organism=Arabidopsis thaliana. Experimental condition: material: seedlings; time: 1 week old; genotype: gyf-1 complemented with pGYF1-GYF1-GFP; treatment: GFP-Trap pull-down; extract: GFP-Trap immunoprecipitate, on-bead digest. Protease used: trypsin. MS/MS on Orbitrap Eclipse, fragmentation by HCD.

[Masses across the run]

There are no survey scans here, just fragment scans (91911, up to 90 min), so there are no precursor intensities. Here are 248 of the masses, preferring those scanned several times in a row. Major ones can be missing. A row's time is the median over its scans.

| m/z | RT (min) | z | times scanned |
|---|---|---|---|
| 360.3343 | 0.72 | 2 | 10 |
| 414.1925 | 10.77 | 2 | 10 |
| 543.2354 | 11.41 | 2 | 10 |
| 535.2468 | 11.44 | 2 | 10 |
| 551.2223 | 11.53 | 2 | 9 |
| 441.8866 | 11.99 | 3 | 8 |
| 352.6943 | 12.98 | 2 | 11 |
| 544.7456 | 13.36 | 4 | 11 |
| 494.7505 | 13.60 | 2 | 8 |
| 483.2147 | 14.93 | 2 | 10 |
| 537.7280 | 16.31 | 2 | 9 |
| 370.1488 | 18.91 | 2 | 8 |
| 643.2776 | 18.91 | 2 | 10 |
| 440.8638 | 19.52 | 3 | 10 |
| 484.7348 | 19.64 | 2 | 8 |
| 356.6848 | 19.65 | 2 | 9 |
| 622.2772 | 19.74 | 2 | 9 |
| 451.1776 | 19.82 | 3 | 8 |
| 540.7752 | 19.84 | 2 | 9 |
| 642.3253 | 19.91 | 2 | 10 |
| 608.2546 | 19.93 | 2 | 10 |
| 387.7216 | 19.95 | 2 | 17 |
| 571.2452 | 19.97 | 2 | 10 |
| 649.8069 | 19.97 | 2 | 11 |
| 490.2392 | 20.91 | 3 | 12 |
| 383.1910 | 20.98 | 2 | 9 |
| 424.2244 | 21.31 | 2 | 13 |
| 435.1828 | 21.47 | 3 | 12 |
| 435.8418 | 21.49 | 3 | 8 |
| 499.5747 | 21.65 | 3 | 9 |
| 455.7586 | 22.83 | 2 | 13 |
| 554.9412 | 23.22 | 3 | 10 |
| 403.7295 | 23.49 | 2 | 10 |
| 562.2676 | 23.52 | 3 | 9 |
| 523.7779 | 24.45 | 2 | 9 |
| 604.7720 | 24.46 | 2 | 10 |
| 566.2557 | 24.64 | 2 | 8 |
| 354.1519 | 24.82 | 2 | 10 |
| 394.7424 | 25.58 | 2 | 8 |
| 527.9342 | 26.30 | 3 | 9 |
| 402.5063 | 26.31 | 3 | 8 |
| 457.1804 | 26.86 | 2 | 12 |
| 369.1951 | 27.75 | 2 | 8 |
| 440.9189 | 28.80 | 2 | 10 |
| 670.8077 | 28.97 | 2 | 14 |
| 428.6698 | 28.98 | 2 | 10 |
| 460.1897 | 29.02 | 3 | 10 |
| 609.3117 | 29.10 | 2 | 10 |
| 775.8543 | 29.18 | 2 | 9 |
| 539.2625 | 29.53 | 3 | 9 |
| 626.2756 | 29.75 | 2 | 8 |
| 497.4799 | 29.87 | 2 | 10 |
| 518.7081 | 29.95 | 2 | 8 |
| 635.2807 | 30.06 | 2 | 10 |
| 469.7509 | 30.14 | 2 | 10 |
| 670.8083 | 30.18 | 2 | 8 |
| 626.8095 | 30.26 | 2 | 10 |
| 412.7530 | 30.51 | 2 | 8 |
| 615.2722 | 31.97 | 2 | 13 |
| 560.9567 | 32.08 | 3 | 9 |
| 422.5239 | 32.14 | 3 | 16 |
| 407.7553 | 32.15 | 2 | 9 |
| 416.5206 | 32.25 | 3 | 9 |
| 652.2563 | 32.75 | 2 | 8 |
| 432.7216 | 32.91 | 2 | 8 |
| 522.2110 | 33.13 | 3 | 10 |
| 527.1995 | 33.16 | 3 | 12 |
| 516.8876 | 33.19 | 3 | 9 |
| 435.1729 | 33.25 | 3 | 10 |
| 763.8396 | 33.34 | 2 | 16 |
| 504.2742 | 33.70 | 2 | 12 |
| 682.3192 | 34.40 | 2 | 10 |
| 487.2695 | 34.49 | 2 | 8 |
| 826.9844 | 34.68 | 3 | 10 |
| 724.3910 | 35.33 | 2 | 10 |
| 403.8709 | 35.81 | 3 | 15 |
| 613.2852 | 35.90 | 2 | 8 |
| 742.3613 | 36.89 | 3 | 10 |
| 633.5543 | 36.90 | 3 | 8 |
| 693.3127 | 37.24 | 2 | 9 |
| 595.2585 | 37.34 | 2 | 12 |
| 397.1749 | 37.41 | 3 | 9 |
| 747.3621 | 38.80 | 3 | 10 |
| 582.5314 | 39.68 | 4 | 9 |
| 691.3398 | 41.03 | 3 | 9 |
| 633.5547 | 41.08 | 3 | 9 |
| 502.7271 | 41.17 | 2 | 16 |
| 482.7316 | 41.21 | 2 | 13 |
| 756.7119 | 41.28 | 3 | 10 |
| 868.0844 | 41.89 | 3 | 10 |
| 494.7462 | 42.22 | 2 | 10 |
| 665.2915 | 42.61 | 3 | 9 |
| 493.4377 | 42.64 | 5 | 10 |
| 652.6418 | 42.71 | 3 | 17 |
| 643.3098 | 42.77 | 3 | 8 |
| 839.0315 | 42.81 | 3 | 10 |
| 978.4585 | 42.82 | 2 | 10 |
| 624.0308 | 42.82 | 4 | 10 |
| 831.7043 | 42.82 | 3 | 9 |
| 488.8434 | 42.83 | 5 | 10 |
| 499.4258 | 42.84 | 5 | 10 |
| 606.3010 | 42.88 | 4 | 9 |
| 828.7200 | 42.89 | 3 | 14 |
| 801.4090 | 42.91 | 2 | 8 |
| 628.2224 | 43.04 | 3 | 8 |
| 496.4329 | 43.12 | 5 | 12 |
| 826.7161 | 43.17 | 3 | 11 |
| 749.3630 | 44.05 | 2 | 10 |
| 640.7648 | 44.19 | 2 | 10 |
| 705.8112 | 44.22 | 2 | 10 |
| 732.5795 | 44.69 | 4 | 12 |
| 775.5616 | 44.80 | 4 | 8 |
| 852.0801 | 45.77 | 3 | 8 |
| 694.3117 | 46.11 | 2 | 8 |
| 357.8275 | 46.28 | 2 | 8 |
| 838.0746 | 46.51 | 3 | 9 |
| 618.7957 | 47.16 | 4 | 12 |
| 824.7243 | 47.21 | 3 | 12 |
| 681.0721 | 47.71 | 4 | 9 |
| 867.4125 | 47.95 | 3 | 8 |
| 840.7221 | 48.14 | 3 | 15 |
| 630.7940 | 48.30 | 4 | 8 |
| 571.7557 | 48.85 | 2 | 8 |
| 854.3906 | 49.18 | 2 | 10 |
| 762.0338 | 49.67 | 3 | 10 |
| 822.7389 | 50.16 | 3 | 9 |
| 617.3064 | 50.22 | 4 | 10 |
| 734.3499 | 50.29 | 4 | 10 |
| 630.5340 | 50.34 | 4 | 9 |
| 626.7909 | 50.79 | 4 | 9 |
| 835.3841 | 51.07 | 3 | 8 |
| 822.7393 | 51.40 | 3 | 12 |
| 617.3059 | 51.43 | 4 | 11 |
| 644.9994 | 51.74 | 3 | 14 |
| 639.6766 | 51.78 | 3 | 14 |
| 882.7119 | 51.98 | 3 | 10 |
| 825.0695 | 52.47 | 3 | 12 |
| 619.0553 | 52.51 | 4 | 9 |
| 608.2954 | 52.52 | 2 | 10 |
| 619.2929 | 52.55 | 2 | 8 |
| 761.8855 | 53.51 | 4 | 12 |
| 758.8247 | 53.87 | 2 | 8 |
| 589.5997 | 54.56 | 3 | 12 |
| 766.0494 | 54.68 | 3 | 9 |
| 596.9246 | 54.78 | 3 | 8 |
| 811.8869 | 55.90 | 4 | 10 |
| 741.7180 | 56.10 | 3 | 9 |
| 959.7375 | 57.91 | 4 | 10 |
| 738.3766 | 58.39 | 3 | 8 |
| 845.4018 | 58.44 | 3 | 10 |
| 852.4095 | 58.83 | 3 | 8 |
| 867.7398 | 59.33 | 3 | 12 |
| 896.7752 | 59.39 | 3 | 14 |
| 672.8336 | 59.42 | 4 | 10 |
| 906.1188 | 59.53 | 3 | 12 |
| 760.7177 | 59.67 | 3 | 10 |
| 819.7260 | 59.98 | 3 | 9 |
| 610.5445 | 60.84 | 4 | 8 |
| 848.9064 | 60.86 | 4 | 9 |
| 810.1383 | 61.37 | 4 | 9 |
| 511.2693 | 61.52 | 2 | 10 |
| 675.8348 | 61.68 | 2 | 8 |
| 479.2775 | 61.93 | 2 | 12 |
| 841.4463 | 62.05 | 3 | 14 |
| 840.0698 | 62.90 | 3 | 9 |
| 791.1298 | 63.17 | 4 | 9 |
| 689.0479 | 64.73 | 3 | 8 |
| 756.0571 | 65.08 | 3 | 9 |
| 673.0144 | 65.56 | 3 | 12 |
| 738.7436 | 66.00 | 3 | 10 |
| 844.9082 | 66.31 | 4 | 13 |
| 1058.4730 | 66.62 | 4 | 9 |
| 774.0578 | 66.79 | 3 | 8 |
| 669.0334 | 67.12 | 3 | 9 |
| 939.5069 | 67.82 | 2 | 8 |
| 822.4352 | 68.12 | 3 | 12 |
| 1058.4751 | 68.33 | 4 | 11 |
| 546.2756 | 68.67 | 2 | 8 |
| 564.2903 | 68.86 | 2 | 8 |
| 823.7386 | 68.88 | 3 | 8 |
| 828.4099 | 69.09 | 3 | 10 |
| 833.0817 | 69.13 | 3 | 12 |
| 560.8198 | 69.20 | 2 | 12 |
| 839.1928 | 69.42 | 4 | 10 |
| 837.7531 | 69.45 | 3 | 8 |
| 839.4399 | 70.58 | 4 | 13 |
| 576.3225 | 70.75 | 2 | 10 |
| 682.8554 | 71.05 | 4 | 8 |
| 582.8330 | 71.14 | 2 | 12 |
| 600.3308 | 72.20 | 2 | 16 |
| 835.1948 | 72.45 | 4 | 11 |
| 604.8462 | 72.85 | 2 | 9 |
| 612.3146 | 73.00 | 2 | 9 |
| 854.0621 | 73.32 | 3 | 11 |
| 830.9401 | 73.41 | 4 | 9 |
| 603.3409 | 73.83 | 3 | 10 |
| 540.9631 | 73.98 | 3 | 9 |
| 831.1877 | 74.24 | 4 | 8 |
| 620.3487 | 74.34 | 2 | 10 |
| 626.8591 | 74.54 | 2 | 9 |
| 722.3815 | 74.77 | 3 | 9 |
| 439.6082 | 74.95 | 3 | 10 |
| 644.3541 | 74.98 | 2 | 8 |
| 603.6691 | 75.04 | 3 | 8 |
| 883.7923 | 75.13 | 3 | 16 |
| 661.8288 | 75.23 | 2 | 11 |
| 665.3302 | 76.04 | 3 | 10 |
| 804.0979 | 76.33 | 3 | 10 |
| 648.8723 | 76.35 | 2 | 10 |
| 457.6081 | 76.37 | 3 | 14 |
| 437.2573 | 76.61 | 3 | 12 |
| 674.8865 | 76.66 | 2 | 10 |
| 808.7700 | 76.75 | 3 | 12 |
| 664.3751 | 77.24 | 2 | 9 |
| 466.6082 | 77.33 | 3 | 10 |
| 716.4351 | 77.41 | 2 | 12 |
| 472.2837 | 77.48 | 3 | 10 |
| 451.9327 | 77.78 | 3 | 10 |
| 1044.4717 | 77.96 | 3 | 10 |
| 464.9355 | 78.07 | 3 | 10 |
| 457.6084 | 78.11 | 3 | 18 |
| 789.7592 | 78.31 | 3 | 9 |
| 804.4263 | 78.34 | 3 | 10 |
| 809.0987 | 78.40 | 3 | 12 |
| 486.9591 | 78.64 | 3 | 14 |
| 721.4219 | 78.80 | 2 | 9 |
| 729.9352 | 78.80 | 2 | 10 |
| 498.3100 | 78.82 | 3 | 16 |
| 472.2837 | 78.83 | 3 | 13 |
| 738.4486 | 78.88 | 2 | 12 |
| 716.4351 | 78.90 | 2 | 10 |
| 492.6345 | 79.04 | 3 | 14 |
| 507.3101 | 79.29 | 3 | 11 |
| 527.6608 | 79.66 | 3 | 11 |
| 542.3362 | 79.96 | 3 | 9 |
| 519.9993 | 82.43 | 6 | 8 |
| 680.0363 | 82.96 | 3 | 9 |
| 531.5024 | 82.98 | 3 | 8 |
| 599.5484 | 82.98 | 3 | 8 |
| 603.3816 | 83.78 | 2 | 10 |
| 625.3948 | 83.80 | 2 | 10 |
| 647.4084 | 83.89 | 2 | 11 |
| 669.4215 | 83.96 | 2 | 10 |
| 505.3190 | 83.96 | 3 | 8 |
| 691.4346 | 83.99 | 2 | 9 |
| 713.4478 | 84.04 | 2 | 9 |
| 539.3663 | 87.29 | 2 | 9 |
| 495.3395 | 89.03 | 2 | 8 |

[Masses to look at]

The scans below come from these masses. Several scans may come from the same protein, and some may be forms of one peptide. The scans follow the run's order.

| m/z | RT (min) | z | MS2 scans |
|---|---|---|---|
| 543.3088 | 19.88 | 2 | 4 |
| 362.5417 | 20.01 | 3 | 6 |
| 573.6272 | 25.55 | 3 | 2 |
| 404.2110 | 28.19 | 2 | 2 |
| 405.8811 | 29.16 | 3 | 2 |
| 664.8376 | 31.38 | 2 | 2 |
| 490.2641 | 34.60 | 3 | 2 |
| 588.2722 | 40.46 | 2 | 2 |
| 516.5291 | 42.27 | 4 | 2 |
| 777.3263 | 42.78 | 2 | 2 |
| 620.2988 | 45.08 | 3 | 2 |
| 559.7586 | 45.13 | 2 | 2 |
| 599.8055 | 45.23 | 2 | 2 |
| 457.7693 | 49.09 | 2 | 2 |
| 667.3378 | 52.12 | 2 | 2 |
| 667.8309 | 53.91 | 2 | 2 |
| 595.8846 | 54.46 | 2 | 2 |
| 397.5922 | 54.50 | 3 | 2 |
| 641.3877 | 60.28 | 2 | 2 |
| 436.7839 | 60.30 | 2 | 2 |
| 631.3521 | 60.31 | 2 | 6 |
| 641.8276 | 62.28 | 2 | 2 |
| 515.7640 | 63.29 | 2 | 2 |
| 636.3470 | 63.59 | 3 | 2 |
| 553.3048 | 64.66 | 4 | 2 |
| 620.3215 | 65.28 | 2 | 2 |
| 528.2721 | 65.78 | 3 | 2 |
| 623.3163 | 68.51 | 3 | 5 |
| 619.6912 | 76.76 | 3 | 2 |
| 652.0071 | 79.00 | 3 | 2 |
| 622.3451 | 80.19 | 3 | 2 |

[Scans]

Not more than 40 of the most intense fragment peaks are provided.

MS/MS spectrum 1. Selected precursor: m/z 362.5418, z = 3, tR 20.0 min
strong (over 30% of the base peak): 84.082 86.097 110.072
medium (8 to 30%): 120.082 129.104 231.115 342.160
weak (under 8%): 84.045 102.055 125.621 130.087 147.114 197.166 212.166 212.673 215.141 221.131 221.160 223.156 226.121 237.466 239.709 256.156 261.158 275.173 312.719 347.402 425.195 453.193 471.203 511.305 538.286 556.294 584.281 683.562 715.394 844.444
Best hit: KIEGFHINK (prob. 99%)
Source protein: Serine-threonine kinase receptor-associated protein (At3g15610, A0A384KUR2)
What each peak is:
| m/z | ion |
|---|---|
| 84.082 | immonium K-NH3 |
| 86.097 | immonium L/I |
| 110.072 | immonium H |
| 129.104 | y1-H2O |
| 120.082 | immonium F |
| 342.160 | internal GFH |
| 471.203 | internal EGFH |
| 130.087 | y1-NH3 |
| 147.114 | y1 |
| 261.158 | y2 |
| 844.444 | y7 |
| 715.394 | y6 |
| 511.305 | y4 |
| 256.156 | y4^2+ |
| 102.055 | immonium E |
| 84.045 | immonium E-H2O |

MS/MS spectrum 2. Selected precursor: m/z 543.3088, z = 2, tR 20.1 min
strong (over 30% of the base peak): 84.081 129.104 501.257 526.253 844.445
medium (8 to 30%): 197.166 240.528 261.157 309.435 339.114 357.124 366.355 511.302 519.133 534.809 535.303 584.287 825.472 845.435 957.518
Same neutral mass as scan 1, in a different charge state and at about the same time. Shared peaks include scan 1's y2, y4 and y7.
Best hit: KIEGFHINK (prob. 99%)
Source protein: Serine-threonine kinase receptor-associated protein (At3g15610, A0A384KUR2)
What each peak is:
| m/z | ion |
|---|---|
| 129.104 | y1-H2O |
| 84.081 | immonium K-NH3 |
| 844.445 | y7 |
| 534.809 | precursor-NH3^2+ |
| 957.518 | y8 |
| 261.157 | y2 |
| 825.472 | b7 |
| 511.302 | y4 |

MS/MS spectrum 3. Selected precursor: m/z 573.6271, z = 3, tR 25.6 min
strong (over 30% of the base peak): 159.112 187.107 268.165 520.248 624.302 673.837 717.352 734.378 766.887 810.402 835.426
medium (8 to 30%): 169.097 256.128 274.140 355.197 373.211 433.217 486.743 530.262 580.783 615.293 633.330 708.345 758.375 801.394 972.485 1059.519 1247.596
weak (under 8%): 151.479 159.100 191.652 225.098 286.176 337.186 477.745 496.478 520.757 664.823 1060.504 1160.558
Best hit: VSVSVSTSHTTISGGGSR (prob. 99%)
Source protein: Keratin, type II cytoskeletal 1 (KRT1, P04264, Homo sapiens) (or a close relative), a common contaminant
What each peak is:
| m/z | ion |
|---|---|
| 717.352 | y15^2+ |
| 835.426 | y9 |
| 187.107 | b2 |
| 159.112 | a2 |
| 810.402 | y17^2+ |
| 624.302 | y13^2+ |
| 766.887 | y16^2+ |
| 673.837 | y14^2+ |
| 734.378 | y8 |
| 520.248 | y6 |
| 268.165 | b3-H2O |
| 708.345 | y15-H2O^2+ |
| 972.485 | y10 |
| 1059.519 | y11 |
| 1247.596 | y13 |
| 633.330 | y7 |
| 615.293 | y13-H2O^2+ |
| 433.217 | y5 |
| 355.197 | b4-H2O |
| 530.262 | y11^2+ |
| 256.128 | internal SVS-H2O |
| 758.375 | y16-NH3^2+ |
| 486.743 | y10^2+ |
| 580.783 | y12^2+ |
| 274.140 | internal SVS |
| 373.211 | b4 |
| 801.394 | y17-H2O^2+ |
| 169.097 | b2-H2O |
| 225.098 | internal SH |
| 477.745 | y10-H2O^2+ |
| 1160.558 | y12 |
| 286.176 | b3 |

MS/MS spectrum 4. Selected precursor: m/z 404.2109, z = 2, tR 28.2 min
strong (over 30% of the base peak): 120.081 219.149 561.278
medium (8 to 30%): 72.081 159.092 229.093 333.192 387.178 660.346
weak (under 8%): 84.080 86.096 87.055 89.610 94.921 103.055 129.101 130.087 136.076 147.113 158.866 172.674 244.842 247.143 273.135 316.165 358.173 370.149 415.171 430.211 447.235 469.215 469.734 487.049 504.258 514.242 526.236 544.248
Best hit: FVGGNWK (prob. 99%)
Source protein: Triosephosphate isomerase, cytosolic (CTIMC, P48491) (or a close relative)
What each peak is:
| m/z | ion |
|---|---|
| 120.081 | immonium F |
| 561.278 | y5 |
| 219.149 | a2 |
| 72.081 | immonium V |
| 159.092 | immonium W |
| 333.192 | y2 |
| 229.093 | internal GGN |
| 660.346 | y6 |
| 87.055 | immonium N |
| 147.113 | y1 |
| 316.165 | y2-NH3 |
| 544.248 | y5-NH3 |
| 247.143 | b2 |
| 129.101 | y1-H2O |
| 504.258 | y4 |
| 84.080 | immonium K-NH3 |
| 415.171 | internal GGNW |
| 447.235 | y3 |
| 130.087 | y1-NH3 |
| 430.211 | y3-NH3 |

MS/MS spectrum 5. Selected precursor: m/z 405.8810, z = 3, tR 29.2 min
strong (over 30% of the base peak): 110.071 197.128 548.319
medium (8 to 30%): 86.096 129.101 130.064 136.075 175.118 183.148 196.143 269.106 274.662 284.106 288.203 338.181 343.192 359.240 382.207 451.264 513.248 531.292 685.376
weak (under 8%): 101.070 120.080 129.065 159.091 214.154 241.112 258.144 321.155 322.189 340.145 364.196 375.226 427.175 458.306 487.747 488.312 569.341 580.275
Best hit: QLSAMHPIYR (prob. 99%)
Source protein: Lipoxygenase 2, chloroplastic (LOX2, P38418)
What each peak is:
| m/z | ion |
|---|---|
| 548.319 | y4 |
| 110.071 | immonium H |
| 175.118 | y1 |
| 86.096 | immonium L/I |
| 382.207 | b4-H2O |
| 136.075 | immonium Y |
| 451.264 | y3 |
| 343.192 | y5^2+ |
| 274.662 | y4^2+ |
| 685.376 | y5 |
| 338.181 | y2 |
| 513.248 | b5-H2O |
| 269.106 | internal MH |
| 531.292 | y4-NH3 |
| 214.154 | a2 |
| 321.155 | y2-NH3 |
| 427.175 | internal SAMH |
| 487.747 | y8^2+ |
| 241.112 | internal MH-CO |
| 340.145 | internal AMH |
| 101.070 | a1 |

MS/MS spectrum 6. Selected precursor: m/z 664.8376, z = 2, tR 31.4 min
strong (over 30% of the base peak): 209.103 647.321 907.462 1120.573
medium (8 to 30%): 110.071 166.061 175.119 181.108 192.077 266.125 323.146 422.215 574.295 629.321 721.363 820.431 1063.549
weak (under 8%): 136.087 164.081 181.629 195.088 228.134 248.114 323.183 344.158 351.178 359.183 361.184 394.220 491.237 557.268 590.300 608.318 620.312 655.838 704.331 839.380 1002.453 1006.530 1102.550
Best hit: AHGGVSVFGGVGER (prob. 99%)
Source protein: ATP synthase subunit beta, chloroplastic (atpB, P19366)
What each peak is:
| m/z | ion |
|---|---|
| 1120.573 | y12 |
| 209.103 | b2 |
| 907.462 | y9 |
| 181.108 | a2 |
| 629.321 | y13^2+ |
| 1063.549 | y11 |
| 721.363 | y7 |
| 110.071 | immonium H |
| 266.125 | b3 |
| 574.295 | y6 |
| 175.119 | y1 |
| 422.215 | b5 |
| 820.431 | y8 |
| 323.146 | b4 |
| 1006.530 | y10 |
| 394.220 | a5 |
| 195.088 | internal HG |
| 620.312 | y13-H2O^2+ |
| 361.184 | y3 |
| 344.158 | y3-NH3 |
| 351.178 | internal HGGV |
| 248.114 | b3-H2O |
| 491.237 | b6-H2O |
| 655.838 | precursor-H2O^2+ |
| 608.318 | b7 |
| 704.331 | y7-NH3 |
| 590.300 | b7-H2O |
| 557.268 | y6-NH3 |

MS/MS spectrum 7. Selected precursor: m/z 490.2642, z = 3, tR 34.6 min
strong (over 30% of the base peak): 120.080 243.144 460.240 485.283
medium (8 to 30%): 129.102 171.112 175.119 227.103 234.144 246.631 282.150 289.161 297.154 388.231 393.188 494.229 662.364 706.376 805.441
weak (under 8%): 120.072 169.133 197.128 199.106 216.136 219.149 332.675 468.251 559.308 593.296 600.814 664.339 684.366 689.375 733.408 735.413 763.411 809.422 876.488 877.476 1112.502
Best hit: TPASHVAVFVPESK (prob. 99%)
Source protein: Eukaryotic translation initiation factor 2A (At1g73180, Q9CAT3)
What each peak is:
| m/z | ion |
|---|---|
| 120.080 | immonium F |
| 460.240 | y4 |
| 234.144 | y2 |
| 706.376 | y6 |
| 171.112 | a2 |
| 129.102 | y1-H2O |
| 297.154 | b6^2+ |
| 805.441 | y7 |
| 227.103 | internal PE |
| 393.188 | internal PASH |
| 494.229 | b5 |
| 199.106 | b2 |
| 559.308 | y5 |
| 735.413 | a8 |
| 876.488 | y8 |
| 684.366 | y13^2+ |
| 763.411 | b8 |
| 216.136 | y2-H2O |
| 169.133 | internal VP-CO |
| 332.675 | b7^2+ |
| 593.296 | b6 |
| 197.128 | internal VP |
| 664.339 | b7 |

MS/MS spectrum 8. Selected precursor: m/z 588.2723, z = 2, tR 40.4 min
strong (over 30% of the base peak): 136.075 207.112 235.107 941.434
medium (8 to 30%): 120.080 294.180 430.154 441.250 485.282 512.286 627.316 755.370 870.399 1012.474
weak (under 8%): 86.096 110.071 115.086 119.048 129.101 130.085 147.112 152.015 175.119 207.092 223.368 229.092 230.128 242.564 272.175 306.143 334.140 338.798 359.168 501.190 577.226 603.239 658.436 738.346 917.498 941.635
Best hit: YAADQDAFFK (prob. 99%)
Source protein: L-ascorbate peroxidase S, chloroplastic/mitochondrial (APXS, Q42592)
What each peak is:
| m/z | ion |
|---|---|
| 136.075 | immonium Y |
| 207.112 | a2 |
| 941.434 | y8 |
| 235.107 | b2 |
| 1012.474 | y9 |
| 870.399 | y7 |
| 294.180 | y2 |
| 512.286 | y4 |
| 120.080 | immonium F |
| 441.250 | y3 |
| 755.370 | y6 |
| 627.316 | y5 |
| 430.154 | internal ADQD |
| 147.112 | y1 |
| 738.346 | y6-NH3 |
| 334.140 | internal DAF |
| 129.101 | y1-H2O |
| 130.085 | y1-NH3 |
| 306.143 | b3 |

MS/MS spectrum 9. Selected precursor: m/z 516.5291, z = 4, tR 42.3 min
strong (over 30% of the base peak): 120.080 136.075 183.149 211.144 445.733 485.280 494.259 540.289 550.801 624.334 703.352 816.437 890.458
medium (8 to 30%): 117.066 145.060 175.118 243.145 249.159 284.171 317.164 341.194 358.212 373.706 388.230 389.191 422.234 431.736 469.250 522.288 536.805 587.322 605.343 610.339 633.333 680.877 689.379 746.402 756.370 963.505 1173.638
Best hit: GSGGGRPHALPIFLYAQGHK (prob. 99%)
Source protein: F9D12.8 protein (F9D12.8, O81493)
What each peak is:
| m/z | ion |
|---|---|
| 703.352 | y6 |
| 120.080 | immonium F |
| 550.801 | b12^2+ |
| 136.075 | immonium Y |
| 445.733 | b10^2+ |
| 494.259 | b11^2+ |
| 540.289 | y5 |
| 890.458 | b10 |
| 624.334 | b13^2+ |
| 183.149 | internal LP-CO |
| 816.437 | y7 |
| 211.144 | internal LP |
| 963.505 | y8 |
| 469.250 | y4 |
| 358.212 | internal PIF |
| 341.194 | y3 |
| 284.171 | y2 |
| 145.060 | b2 |
| 680.877 | b14^2+ |
| 587.322 | y10^2+ |
| 117.066 | a2 |
| 1173.638 | y10 |
| 389.191 | b9^2+ |

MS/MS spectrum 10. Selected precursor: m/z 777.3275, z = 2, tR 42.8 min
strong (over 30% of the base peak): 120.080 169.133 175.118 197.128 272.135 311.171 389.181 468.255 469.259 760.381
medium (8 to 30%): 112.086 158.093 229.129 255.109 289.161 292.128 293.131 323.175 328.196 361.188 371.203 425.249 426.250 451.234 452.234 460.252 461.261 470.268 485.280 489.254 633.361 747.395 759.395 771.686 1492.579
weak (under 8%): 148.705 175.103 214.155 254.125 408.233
Best hit: no confident match

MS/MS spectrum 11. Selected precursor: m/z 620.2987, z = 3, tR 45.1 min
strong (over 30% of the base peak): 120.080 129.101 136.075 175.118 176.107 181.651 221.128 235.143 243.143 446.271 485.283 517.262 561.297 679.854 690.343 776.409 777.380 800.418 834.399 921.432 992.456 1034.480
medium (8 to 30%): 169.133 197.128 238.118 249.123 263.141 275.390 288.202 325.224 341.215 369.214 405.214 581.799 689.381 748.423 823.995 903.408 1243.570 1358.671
Best hit: FTPTGLSYASGSEDGTIR (prob. 99%)
Source protein: a variant or close relative of Serine-threonine kinase receptor-associated protein (At3g15610, A0A384KUR2)
What each peak is:
| m/z | ion |
|---|---|
| 921.432 | y9 |
| 136.075 | immonium Y |
| 221.128 | a2 |
| 120.080 | immonium F |
| 834.399 | y8 |
| 690.343 | y6 |
| 561.297 | y5 |
| 446.271 | y4 |
| 777.380 | y7 |
| 175.118 | y1 |
| 992.456 | y10 |
| 369.214 | internal PTGL |
| 249.123 | b2 |
| 903.408 | y9-H2O |
| 288.202 | y2 |

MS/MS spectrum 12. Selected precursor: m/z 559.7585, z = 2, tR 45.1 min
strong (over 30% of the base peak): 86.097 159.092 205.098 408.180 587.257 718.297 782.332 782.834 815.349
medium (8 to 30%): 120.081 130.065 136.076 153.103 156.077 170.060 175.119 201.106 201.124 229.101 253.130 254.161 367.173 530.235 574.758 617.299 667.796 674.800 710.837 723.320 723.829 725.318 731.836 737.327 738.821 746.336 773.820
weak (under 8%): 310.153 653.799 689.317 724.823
Best hit: FGVPMGYGGPH (prob. 99%)
Source protein: Glycine dehydrogenase (decarboxylating) 2, mitochondrial (GLDP2, O80988) (or a close relative)
What each peak is:
| m/z | ion |
|---|---|
| 815.349 | y8 |
| 408.180 | y8^2+ |
| 205.098 | b2 |
| 587.257 | y6 |
| 718.297 | y7 |
| 120.081 | immonium F |
| 201.106 | internal PM-CO |
| 367.173 | y4 |
| 253.130 | y2 |
| 530.235 | y5 |
| 136.076 | immonium Y |
| 229.101 | internal PM |
| 156.077 | y1 |
| 310.153 | y3 |

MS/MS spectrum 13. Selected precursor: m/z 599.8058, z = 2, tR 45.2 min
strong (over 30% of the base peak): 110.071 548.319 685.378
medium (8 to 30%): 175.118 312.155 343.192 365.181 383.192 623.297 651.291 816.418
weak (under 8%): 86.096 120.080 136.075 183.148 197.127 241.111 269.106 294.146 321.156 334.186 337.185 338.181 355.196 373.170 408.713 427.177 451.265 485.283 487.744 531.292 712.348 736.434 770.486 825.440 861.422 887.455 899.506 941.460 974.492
Against scan 5, the neutral mass is about 17.02 Da lighter. Shared peaks include that scan's y1, y2, y3, y4, y5, y5^2+ and y8^2+.
Best hit: (pyro)-QLSAMHPIYR (prob. 99%)
Source protein: Lipoxygenase 2, chloroplastic (LOX2, P38418)
What each peak is:
| m/z | ion |
|---|---|
| 548.319 | y4 |
| 685.378 | y5 |
| 110.071 | immonium H |
| 383.192 | b4 |
| 343.192 | y5^2+ |
| 175.118 | y1 |
| 365.181 | b4-H2O |
| 651.291 | b6 |
| 816.418 | y6 |
| 312.155 | b3 |
| 623.297 | a6 |
| 86.096 | immonium L/I |
| 338.181 | y2 |
| 197.127 | a2 |
| 887.455 | y7 |
| 451.265 | y3 |
| 355.196 | a4 |
| 321.156 | y2-NH3 |
| 531.292 | y4-NH3 |
| 861.422 | b8 |
| 294.146 | b3-H2O |
| 269.106 | internal MH |
| 241.111 | internal MH-CO |
| 136.075 | immonium Y |
| 487.744 | y8^2+ |
| 974.492 | y8 |
| 427.177 | internal SAMH |
| 408.713 | y6^2+ |

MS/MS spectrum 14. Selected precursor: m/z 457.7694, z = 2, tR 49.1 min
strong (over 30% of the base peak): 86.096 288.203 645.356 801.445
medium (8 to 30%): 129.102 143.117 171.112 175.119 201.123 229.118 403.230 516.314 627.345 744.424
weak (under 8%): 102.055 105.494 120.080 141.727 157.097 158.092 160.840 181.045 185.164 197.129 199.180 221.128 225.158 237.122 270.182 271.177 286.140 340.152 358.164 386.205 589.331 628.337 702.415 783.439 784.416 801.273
Best hit: LGVELDLR (prob. 99%)
Source protein: Peroxiredoxin-2E, chloroplastic (PRXIIE, Q949U7)
What each peak is:
| m/z | ion |
|---|---|
| 288.203 | y2 |
| 86.096 | immonium L/I |
| 801.445 | y7 |
| 645.356 | y5 |
| 516.314 | y4 |
| 171.112 | b2 |
| 744.424 | y6 |
| 175.119 | y1 |
| 403.230 | y3 |
| 229.118 | internal VE |
| 201.123 | internal VE-CO |
| 129.102 | internal GV-CO |
| 143.117 | a2 |
| 271.177 | y2-NH3 |
| 270.182 | b3 |
| 157.097 | internal GV |
| 158.092 | y1-NH3 |
| 286.140 | internal GVE |
| 340.152 | internal ELD-H2O |
| 102.055 | immonium E |
| 386.205 | y3-NH3 |
| 783.439 | y7-H2O |
| 358.164 | internal ELD |
| 784.416 | y7-NH3 |

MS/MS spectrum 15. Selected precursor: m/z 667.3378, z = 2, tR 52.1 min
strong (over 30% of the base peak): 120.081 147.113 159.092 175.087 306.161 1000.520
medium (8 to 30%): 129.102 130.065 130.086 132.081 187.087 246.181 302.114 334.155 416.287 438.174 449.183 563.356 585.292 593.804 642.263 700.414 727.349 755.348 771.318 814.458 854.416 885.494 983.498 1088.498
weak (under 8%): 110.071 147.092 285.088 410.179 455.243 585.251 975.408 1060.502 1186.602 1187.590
Best hit: FWDANHFGLVK (prob. 99%)
Source protein: Serine-threonine kinase receptor-associated protein (At3g15610, A0A384KUR2)
What each peak is:
| m/z | ion |
|---|---|
| 120.081 | immonium F |
| 1000.520 | y9 |
| 306.161 | a2 |
| 159.092 | immonium W |
| 147.113 | y1 |
| 334.155 | b2 |
| 563.356 | y5 |
| 130.086 | y1-NH3 |
| 885.494 | y8 |
| 246.181 | y2 |
| 129.102 | y1-H2O |
| 700.414 | y6 |
| 416.287 | y4 |
| 449.183 | b3 |
| 1088.498 | b9 |
| 593.804 | y10^2+ |
| 302.114 | internal WD |
| 814.458 | y7 |
| 983.498 | y9-NH3 |
| 438.174 | internal DANH |
| 771.318 | b6 |
| 585.292 | y10-NH3^2+ |
| 975.408 | b8 |
| 1186.602 | y10 |
| 1060.502 | a9 |
| 455.243 | internal HFGL |
| 110.071 | immonium H |

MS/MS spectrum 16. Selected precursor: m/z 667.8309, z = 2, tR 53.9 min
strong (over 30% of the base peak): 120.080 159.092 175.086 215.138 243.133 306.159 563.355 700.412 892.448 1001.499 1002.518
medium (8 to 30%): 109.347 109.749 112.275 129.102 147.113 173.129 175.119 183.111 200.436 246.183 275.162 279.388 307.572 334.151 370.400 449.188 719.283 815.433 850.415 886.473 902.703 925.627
Compared with scan 15, this peptide measures about 0.99 Da heavier. Recurring here: that scan's b2, b3, y1, y2, y5 and y6. Moved by the same mass: that scan's y7 to 815.433, y8 to 886.473, y9 to 1001.499.
Best hit: FWDAN(deam)HFGLVK (prob. 99%)
Source protein: Serine-threonine kinase receptor-associated protein (At3g15610, A0A384KUR2)
What each peak is:
| m/z | ion |
|---|---|
| 120.080 | immonium F |
| 306.159 | a2 |
| 1001.499 | y9 |
| 700.412 | y6 |
| 563.355 | y5 |
| 159.092 | immonium W |
| 334.151 | b2 |
| 815.433 | y7 |
| 886.473 | y8 |
| 129.102 | y1-H2O |
| 449.188 | b3 |
| 246.183 | y2 |
| 147.113 | y1 |

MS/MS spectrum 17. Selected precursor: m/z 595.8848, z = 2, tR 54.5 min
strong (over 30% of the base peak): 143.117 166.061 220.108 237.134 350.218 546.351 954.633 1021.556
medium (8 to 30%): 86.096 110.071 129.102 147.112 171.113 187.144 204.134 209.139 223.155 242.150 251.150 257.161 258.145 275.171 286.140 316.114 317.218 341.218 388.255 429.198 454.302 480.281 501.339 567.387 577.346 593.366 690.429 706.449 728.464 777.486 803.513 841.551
Best hit: VHLLNILIQK (prob. 99%)
Source protein: F7A19.31 protein (F7A19.31, Q9XI65)
What each peak is:
| m/z | ion |
|---|---|
| 237.134 | b2 |
| 954.633 | y8 |
| 350.218 | b3 |
| 546.351 | y9^2+ |
| 841.551 | y7 |
| 690.429 | b6 |
| 341.218 | internal LLN |
| 258.145 | y2-NH3 |
| 86.096 | immonium L/I |
| 454.302 | internal LLNI |
| 209.139 | a2 |
| 110.071 | immonium H |
| 803.513 | b7 |
| 388.255 | y3 |
| 275.171 | y2 |
| 257.161 | y2-H2O |
| 129.102 | y1-H2O |
| 147.112 | y1 |
| 251.150 | internal HL |
| 501.339 | y4 |
| 728.464 | y6 |
| 577.346 | b5 |
| 242.150 | internal IQ |
| 223.155 | internal HL-CO |
Probably mixed in: AVDEAILYLGK (2+, m/z 596.33): b2 171.113, y2 204.134, b3 286.140, y3 317.218, y4 480.281, y5 593.366, y6 706.449, y7 777.486, y9 1021.556

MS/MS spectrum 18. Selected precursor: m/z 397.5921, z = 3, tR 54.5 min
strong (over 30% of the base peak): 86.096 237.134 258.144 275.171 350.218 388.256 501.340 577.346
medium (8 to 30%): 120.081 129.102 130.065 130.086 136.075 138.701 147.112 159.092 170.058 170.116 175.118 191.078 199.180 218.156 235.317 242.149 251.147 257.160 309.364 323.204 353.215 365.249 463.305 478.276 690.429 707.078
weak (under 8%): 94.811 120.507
The same neutral mass as scan 17, in a different charge state and at about the same time. Shared peaks include that scan's b2, b3, b5, b6, y1, y2, y3 and y4.
Best hit: VHLLNILIQK (prob. 99%)
Source protein: F7A19.31 protein (F7A19.31, Q9XI65)
What each peak is:
| m/z | ion |
|---|---|
| 86.096 | immonium L/I |
| 350.218 | b3 |
| 237.134 | b2 |
| 388.256 | y3 |
| 258.144 | y2-NH3 |
| 577.346 | b5 |
| 275.171 | y2 |
| 501.340 | y4 |
| 242.149 | internal IQ |
| 147.112 | y1 |
| 257.160 | y2-H2O |
| 463.305 | b4 |
| 690.429 | b6 |
| 129.102 | y1-H2O |
| 478.276 | internal HLLN |
| 130.086 | y1-NH3 |

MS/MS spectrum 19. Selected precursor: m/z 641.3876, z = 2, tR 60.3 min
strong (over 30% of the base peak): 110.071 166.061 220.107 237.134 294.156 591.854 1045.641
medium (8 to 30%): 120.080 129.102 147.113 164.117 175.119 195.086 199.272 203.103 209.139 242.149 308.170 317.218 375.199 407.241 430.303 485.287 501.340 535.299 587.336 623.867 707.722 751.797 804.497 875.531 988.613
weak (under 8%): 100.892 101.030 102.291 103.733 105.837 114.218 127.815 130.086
Best hit: VHGLAGVFALGLK (prob. 99%)
Source protein: Glycine dehydrogenase (decarboxylating) 2, mitochondrial (GLDP2, O80988)
What each peak is:
| m/z | ion |
|---|---|
| 237.134 | b2 |
| 1045.641 | y11 |
| 591.854 | y12^2+ |
| 110.071 | immonium H |
| 294.156 | b3 |
| 120.080 | immonium F |
| 209.139 | a2 |
| 875.531 | y9 |
| 317.218 | y3 |
| 430.303 | y4 |
| 147.113 | y1 |
| 804.497 | y8 |
| 129.102 | y1-H2O |
| 195.086 | internal HG |
| 501.340 | y5 |
| 407.241 | b4 |
| 988.613 | y10 |
| 242.149 | internal GLA |
| 308.170 | internal HGL |
| 535.299 | b6 |
| 375.199 | internal AGVF |
| 130.086 | y1-NH3 |

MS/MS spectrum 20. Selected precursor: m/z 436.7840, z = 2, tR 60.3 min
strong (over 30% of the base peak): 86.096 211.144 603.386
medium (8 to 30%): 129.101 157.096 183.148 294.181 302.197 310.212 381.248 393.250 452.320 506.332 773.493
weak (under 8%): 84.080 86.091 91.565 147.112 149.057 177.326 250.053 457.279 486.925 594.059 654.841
Best hit: VGLPLVFK (prob. 99%)
Source protein: 2-dehydro-3-deoxyphosphooctonate aldolase 1 (KDSA1, Q9AV97)
What each peak is:
| m/z | ion |
|---|---|
| 86.096 | immonium L/I |
| 603.386 | y5 |
| 211.144 | internal LP |
| 294.181 | y2 |
| 310.212 | internal PLV |
| 773.493 | y7 |
| 183.148 | internal LP-CO |
| 157.096 | b2 |
| 393.250 | y3 |
| 129.101 | a2 |
| 381.248 | internal GLPL |
| 302.197 | y5^2+ |
| 506.332 | y4 |
| 457.279 | internal PLVF |
| 84.080 | immonium K-NH3 |
| 147.112 | y1 |

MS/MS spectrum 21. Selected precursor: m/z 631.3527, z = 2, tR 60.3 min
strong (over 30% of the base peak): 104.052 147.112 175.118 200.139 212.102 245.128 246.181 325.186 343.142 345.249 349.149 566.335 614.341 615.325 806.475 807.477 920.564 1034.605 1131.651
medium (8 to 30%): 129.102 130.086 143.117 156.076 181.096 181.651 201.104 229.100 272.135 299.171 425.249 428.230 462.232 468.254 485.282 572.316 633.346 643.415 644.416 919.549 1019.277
Best hit: MPNIYNALVVK (prob. 99%)
Source protein: ATP synthase subunit beta, chloroplastic (atpB, P19366)
What each peak is:
| m/z | ion |
|---|---|
| 104.052 | immonium M |
| 806.475 | y7 |
| 147.112 | y1 |
| 246.181 | y2 |
| 325.186 | internal PNI |
| 345.249 | y3 |
| 349.149 | internal YNA |
| 343.142 | b3 |
| 129.102 | y1-H2O |
| 643.415 | y6 |
| 299.171 | internal NAL |
| 462.232 | internal IYNA |
| 229.100 | b2 |
| 130.086 | y1-NH3 |
| 919.549 | y8 |
| 201.104 | a2 |

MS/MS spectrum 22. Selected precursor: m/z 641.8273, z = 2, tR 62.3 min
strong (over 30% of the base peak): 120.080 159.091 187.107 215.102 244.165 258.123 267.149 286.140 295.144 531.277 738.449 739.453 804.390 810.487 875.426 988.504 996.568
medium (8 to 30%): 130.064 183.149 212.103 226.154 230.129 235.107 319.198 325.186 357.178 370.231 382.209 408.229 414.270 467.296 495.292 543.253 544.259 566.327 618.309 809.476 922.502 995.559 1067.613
Best hit: FFIAWSPDTAK (prob. 99%)
Source protein: Actin-depolymerizing factor 2 (ADF2, Q39251)
What each peak is:
| m/z | ion |
|---|---|
| 120.080 | immonium F |
| 267.149 | a2 |
| 159.091 | immonium W |
| 295.144 | b2 |
| 531.277 | y5 |
| 875.426 | y8 |
| 804.390 | y7 |
| 988.504 | y9 |
| 618.309 | y6 |
| 319.198 | y3 |
| 408.229 | b3 |

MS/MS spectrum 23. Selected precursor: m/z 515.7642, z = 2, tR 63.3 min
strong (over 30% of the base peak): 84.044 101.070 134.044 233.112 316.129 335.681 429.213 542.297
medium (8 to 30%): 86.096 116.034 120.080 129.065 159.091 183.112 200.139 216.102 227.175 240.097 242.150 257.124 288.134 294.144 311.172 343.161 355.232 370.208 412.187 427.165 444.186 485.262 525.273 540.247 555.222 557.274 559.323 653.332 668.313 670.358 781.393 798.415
Best hit: WELLQQVD (prob. 99%)
Source protein: Keratin, type II cytoskeletal 1 (KRT1, P04264, Homo sapiens) (or a close relative), a common contaminant
What each peak is:
| m/z | ion |
|---|---|
| 429.213 | b3 |
| 316.129 | b2 |
| 101.070 | immonium Q |
| 84.044 | immonium E-H2O |
| 542.297 | b4 |
| 134.044 | y1 |
| 233.112 | y2 |
| 159.091 | immonium W |
| 670.358 | b5 |
| 86.096 | immonium L/I |
| 798.415 | b6 |
| 242.150 | internal LQ |
| 355.232 | internal LLQ |
| 288.134 | a2 |
| 257.124 | internal QQ |
| 653.332 | b5-NH3 |
| 343.161 | y3-H2O |
| 227.175 | internal LL |
| 781.393 | b6-NH3 |
| 370.208 | internal LQQ |
| 116.034 | y1-H2O |

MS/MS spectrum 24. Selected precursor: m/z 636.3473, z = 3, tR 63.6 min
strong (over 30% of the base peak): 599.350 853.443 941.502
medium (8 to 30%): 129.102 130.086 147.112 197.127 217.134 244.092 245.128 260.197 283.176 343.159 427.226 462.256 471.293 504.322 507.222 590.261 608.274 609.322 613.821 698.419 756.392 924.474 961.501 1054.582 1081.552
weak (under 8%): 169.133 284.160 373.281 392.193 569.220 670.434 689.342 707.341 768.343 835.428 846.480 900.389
Best hit: KLGTAQVQDLPFFDTVK (prob. 99%)
Source protein: Glycine dehydrogenase (decarboxylating) 2, mitochondrial (GLDP2, O80988)
What each peak is:
| m/z | ion |
|---|---|
| 853.443 | y7 |
| 941.502 | b9 |
| 599.350 | b6 |
| 427.226 | y7^2+ |
| 698.419 | b7 |
| 147.112 | y1 |
| 129.102 | y1-H2O |
| 609.322 | y5 |
| 756.392 | y6 |
| 507.222 | internal PFFD |
| 245.128 | internal PF |
| 462.256 | y4 |
| 217.134 | internal PF-CO |
| 130.086 | y1-NH3 |
| 1081.552 | y9 |
| 1054.582 | b10 |
| 343.159 | internal VQD |
| 924.474 | b9-NH3 |
| 244.092 | internal QD |
| 471.293 | b5 |
| 608.274 | internal PFFDT |
| 835.428 | y7-H2O |
| 707.341 | internal PFFDTV |
| 392.193 | internal PFF |

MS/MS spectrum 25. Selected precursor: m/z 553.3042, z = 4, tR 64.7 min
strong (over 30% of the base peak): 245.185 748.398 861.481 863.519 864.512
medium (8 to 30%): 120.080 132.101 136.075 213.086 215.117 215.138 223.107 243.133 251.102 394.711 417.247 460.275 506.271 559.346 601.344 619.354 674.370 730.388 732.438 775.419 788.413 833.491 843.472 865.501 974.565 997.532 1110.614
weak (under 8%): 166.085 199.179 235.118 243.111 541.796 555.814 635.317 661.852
Best hit: KKFETLSYLPDLTDVELAK (prob. 90%)
Source protein: Ribulose bisphosphate carboxylase small subunit 1B, chloroplastic (RBCS-1B, P10796)
What each peak is:
| m/z | ion |
|---|---|
| 674.370 | y6 |
| 120.080 | immonium F |
| 775.419 | y7 |
| 559.346 | y5 |
| 136.075 | immonium Y |
| 1110.614 | b9 |
| 460.275 | y4 |
| 997.532 | b8 |
| 555.814 | b9^2+ |
| 661.852 | b11^2+ |

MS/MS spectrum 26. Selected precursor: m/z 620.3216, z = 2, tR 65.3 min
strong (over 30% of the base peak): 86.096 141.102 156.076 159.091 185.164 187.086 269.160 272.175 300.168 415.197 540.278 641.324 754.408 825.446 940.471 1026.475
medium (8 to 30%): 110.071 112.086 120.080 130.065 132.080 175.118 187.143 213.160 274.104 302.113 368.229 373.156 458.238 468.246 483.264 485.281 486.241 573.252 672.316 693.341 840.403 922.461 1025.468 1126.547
Best hit: LWDALTGDVLH (prob. 99%)
Source protein: Serine-threonine kinase receptor-associated protein (At3g15610, A0A384KUR2)
What each peak is:
| m/z | ion |
|---|---|
| 940.471 | y9 |
| 272.175 | a2 |
| 156.076 | y1 |
| 641.324 | y6 |
| 269.160 | y2 |
| 86.096 | immonium L/I |
| 415.197 | b3 |
| 300.168 | b2 |
| 825.446 | y8 |
| 540.278 | y5 |
| 754.408 | y7 |
| 185.164 | internal VL-CO |
| 159.091 | immonium W |
| 302.113 | internal WD |
| 368.229 | y3 |
| 274.104 | internal TGD |
| 110.071 | immonium H |
| 1126.547 | y10 |
| 922.461 | y9-H2O |
| 213.160 | internal VL |

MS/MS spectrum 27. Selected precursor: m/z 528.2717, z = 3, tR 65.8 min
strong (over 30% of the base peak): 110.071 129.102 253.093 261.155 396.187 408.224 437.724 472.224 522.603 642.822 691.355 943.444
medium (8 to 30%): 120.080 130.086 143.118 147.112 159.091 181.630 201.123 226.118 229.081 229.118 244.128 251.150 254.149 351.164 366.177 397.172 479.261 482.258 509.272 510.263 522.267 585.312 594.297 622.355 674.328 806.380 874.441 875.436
Best hit: QGLDILHDPWFNK (prob. 99%)
Source protein: NAD-dependent malic enzyme 1, mitochondrial (NAD-ME1, Q9SIU0)
What each peak is:
| m/z | ion |
|---|---|
| 691.355 | y5 |
| 110.071 | immonium H |
| 472.224 | y7^2+ |
| 396.187 | b4-H2O |
| 437.724 | b8-H2O^2+ |
| 943.444 | y7 |
| 253.093 | internal HD |
| 129.102 | y1-H2O |
| 642.822 | y10^2+ |
| 522.603 | precursor-NH3^3+ |
| 261.155 | y2 |
| 408.224 | y3 |
| 806.380 | y6 |
| 622.355 | b6-H2O |
| 594.297 | y4 |
| 397.172 | b4-NH3 |
| 120.080 | immonium F |
| 522.267 | precursor-H2O^3+ |
| 509.272 | b5-H2O |
| 201.123 | internal LD-CO |
| 366.177 | internal LHD |
| 479.261 | internal DILH |
| 875.436 | b8-NH3 |
| 147.112 | y1 |
| 251.150 | internal LH |
| 874.441 | b8-H2O |
| 244.128 | y2-NH3 |
| 130.086 | y1-NH3 |
| 229.118 | internal LD |
| 510.263 | b5-NH3 |
| 159.091 | immonium W |
| 585.312 | y9^2+ |
| 674.328 | y5-NH3 |

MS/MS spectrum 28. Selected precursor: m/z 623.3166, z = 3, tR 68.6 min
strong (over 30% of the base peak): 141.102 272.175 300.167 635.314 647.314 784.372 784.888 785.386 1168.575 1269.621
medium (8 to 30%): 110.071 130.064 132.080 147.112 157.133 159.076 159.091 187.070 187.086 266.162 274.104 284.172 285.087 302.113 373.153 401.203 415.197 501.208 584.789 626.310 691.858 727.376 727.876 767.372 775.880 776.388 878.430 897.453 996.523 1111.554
Compared with scan 26, this peptide measures about 628.30 Da heavier. The peaks in common include that scan's b2 and b3. Shifted by that mass: that scan's y1 to 784.372 (y6 here), y2 to 897.453 (y7 here), y3 to 996.523 (y8 here), y5 to 1168.575 (y10 here), y6 to 1269.621 (y11 here).
Best hit: LWDALTGDVLHSFEHK (prob. 99%)
Source protein: Serine-threonine kinase receptor-associated protein (At3g15610, A0A384KUR2)
What each peak is:
| m/z | ion |
|---|---|
| 272.175 | a2 |
| 785.386 | y14^2+ isotope |
| 784.372 | y6 |
| 784.888 | y14^2+ |
| 1269.621 | y11 |
| 635.314 | y11^2+ |
| 300.167 | b2 |
| 647.314 | y5 |
| 1168.575 | y10 |
| 159.091 | immonium W |
| 415.197 | b3 |
| 897.453 | y7 |
| 284.172 | y2 |
| 187.070 | internal DA |
| 691.858 | y12^2+ |
| 727.876 | y13^2+ isotope |
| 110.071 | immonium H |
| 727.376 | y13^2+ |
| 302.113 | internal WD |
| 373.153 | internal WDA |
| 159.076 | internal TG |
| 996.523 | y8 |
| 266.162 | y2-H2O |
| 776.388 | y14-H2O^2+ isotope |
| 401.203 | internal DALT |
| 626.310 | y11-H2O^2+ |
| 584.789 | y10^2+ |
| 501.208 | internal HSFE |
| 274.104 | internal TGD |
| 775.880 | y14-H2O^2+ |
| 147.112 | y1 |
| 1111.554 | y9 |

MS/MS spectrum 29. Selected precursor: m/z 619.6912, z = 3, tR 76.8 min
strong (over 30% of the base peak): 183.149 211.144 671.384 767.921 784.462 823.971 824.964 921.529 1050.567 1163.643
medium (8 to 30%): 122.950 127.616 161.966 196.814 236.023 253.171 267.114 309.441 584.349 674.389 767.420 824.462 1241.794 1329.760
Best hit: PLLADALIEHLSPIQAR (prob. 99%)
Source protein: Tryptophan--tRNA ligase, chloroplastic/mitochondrial (OVA4, Q8RXE9)
What each peak is:
| m/z | ion |
|---|---|
| 183.149 | a2 |
| 671.384 | y6 |
| 1050.567 | y9 |
| 211.144 | b2 |
| 784.462 | y7 |
| 823.971 | y15^2+ |
| 767.921 | y14^2+ isotope |
| 921.529 | y8 |
| 1163.643 | y10 |
| 767.420 | y14^2+ |
| 584.349 | y5 |
| 674.389 | y12^2+ |
| 1329.760 | y12-H2O |

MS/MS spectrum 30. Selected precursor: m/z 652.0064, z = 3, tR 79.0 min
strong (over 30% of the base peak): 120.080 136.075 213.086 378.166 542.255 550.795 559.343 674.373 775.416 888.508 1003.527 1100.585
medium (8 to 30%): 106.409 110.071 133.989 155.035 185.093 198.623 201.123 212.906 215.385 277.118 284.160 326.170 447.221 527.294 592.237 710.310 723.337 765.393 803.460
Against scan 25, this peptide measures about 256.19 Da lighter. Shared peaks include that scan's y5, y6 and y7.
Best hit: FETLSYLPDLTDVELAK (prob. 99%)
Source protein: Ribulose bisphosphate carboxylase small subunit 1B, chloroplastic (RBCS-1B, P10796)
What each peak is:
| m/z | ion |
|---|---|
| 1100.585 | y10 |
| 213.086 | internal PD |
| 1003.527 | y9 |
| 775.416 | y7 |
| 120.080 | immonium F |
| 550.795 | y10^2+ |
| 136.075 | immonium Y |
| 888.508 | y8 |
| 559.343 | y5 |
| 378.166 | b3 |
| 674.373 | y6 |
| 723.337 | b6-H2O |
| 185.093 | internal PD-CO |
| 277.118 | b2 |
| 326.170 | internal LPD |
| 201.123 | y2-NH3 |

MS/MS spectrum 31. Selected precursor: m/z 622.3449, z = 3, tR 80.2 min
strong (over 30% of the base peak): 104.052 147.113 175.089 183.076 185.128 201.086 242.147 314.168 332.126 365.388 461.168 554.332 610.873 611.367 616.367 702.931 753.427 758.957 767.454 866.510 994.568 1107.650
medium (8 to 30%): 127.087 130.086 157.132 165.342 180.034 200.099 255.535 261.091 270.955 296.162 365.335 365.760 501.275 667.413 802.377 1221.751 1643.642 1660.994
Best hit: (ac)-SAMEALILQLHEIGAVK (prob. 99%)
Source protein: Uridine 5'-monophosphate synthase (PYRE-F, Q42586)
What each peak is:
| m/z | ion |
|---|---|
| 332.126 | b3 |
| 183.076 | b2-H2O |
| 1107.650 | y10 |
| 702.931 | y13^2+ |
| 753.427 | y7 |
| 767.454 | y14^2+ |
| 104.052 | immonium M |
| 201.086 | b2 |
| 554.332 | y10^2+ |
| 610.873 | y11^2+ |
| 866.510 | y8 |
| 314.168 | internal EAL |
| 616.367 | y6 |
| 147.113 | y1 |
| 461.168 | b4 |
| 994.568 | y9 |
| 185.128 | internal AL |
| 242.147 | internal LQ |
| 296.162 | internal EAL-H2O |
| 261.091 | internal ME |
| 130.086 | y1-NH3 |
| 667.413 | y12^2+ |
| 157.132 | internal AL-CO |

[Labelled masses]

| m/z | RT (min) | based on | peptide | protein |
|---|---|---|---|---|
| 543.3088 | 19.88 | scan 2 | KIEGFHINK | Serine-threonine kinase receptor-associated protein (A0A384KUR2) |
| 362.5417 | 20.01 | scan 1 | KIEGFHINK | Serine-threonine kinase receptor-associated protein (A0A384KUR2) |
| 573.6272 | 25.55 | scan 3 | VSVSVSTSHTTISGGGSR | KRT1 of Homo sapiens (or a close relative), a contaminant |
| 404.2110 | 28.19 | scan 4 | FVGGNWK | CTIMC (or a close relative) |
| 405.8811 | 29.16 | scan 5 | QLSAMHPIYR | LOX2 |
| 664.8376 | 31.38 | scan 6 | AHGGVSVFGGVGER | atpB |
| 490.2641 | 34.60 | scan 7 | TPASHVAVFVPESK | Eukaryotic translation initiation factor 2A (Q9CAT3) |
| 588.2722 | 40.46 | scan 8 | YAADQDAFFK | APXS |
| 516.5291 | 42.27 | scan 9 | GSGGGRPHALPIFLYAQGHK | F9D12.8 |
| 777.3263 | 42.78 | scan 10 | no label | - |
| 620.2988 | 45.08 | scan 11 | FTPTGLSYASGSEDGTIR | a variant or close relative of Serine-threonine kinase receptor-associated protein (A0A384KUR2) |
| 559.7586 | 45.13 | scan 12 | FGVPMGYGGPH | GLDP2 (or a close relative) |
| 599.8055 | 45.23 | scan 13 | (pyro)-QLSAMHPIYR | LOX2 |
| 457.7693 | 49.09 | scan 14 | LGVELDLR | PRXIIE |
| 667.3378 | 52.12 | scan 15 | FWDANHFGLVK | Serine-threonine kinase receptor-associated protein (A0A384KUR2) |
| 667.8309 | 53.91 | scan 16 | FWDAN(deam)HFGLVK | Serine-threonine kinase receptor-associated protein (A0A384KUR2) |
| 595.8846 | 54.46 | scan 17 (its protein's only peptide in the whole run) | VHLLNILIQK | F7A19.31 (rests on one peptide) |
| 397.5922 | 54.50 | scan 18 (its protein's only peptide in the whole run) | VHLLNILIQK | F7A19.31 (rests on one peptide) |
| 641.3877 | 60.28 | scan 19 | VHGLAGVFALGLK | GLDP2 |
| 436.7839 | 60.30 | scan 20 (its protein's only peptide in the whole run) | VGLPLVFK | KDSA1 (rests on one peptide) |
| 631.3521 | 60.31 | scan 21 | MPNIYNALVVK | atpB |
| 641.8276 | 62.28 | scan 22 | FFIAWSPDTAK | ADF2 |
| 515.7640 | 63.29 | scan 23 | WELLQQVD | KRT1 of Homo sapiens (or a close relative), a contaminant |
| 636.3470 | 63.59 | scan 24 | KLGTAQVQDLPFFDTVK | GLDP2 |
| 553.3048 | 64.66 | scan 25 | KKFETLSYLPDLTDVELAK | RBCS-1B |
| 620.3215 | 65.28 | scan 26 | LWDALTGDVLH | Serine-threonine kinase receptor-associated protein (A0A384KUR2) |
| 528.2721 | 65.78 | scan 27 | QGLDILHDPWFNK | NAD-ME1 |
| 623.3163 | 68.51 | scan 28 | LWDALTGDVLHSFEHK | Serine-threonine kinase receptor-associated protein (A0A384KUR2) |
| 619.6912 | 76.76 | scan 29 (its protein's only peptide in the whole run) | PLLADALIEHLSPIQAR | OVA4 (rests on one peptide) |
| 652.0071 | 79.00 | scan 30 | FETLSYLPDLTDVELAK | RBCS-1B |
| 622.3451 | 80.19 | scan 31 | (ac)-SAMEALILQLHEIGAVK | PYRE-F |

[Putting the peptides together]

- Scans 1, 2, 11, 15, 16, 26 and 28: 5 peptides of Serine-threonine kinase receptor-associated protein (At3g15610, A0A384KUR2) or of its close relatives.
- Scans 3 and 23: 2 peptides of Keratin, type II cytoskeletal 1 (KRT1, P04264, Homo sapiens), a common contaminant. These scans cover residues 212-219 and 501-518 of its 644 residues.
- Scans 6 and 21: 2 peptides of ATP synthase subunit beta, chloroplastic (atpB, P19366). These scans cover residues 40-50 and 192-205 of its 498 residues.
- Scans 12, 19 and 24: 3 peptides of Glycine dehydrogenase (decarboxylating) 2, mitochondrial (GLDP2, O80988). These scans cover residues 346-356 and 437-466 of its 1044 residues. 1 of the peptides could also come from a close relative.
- Scans 25 and 30: 2 peptides of Ribulose bisphosphate carboxylase small subunit 1B, chloroplastic (RBCS-1B, P10796). These scans cover residues 65-83 of its 181 residues.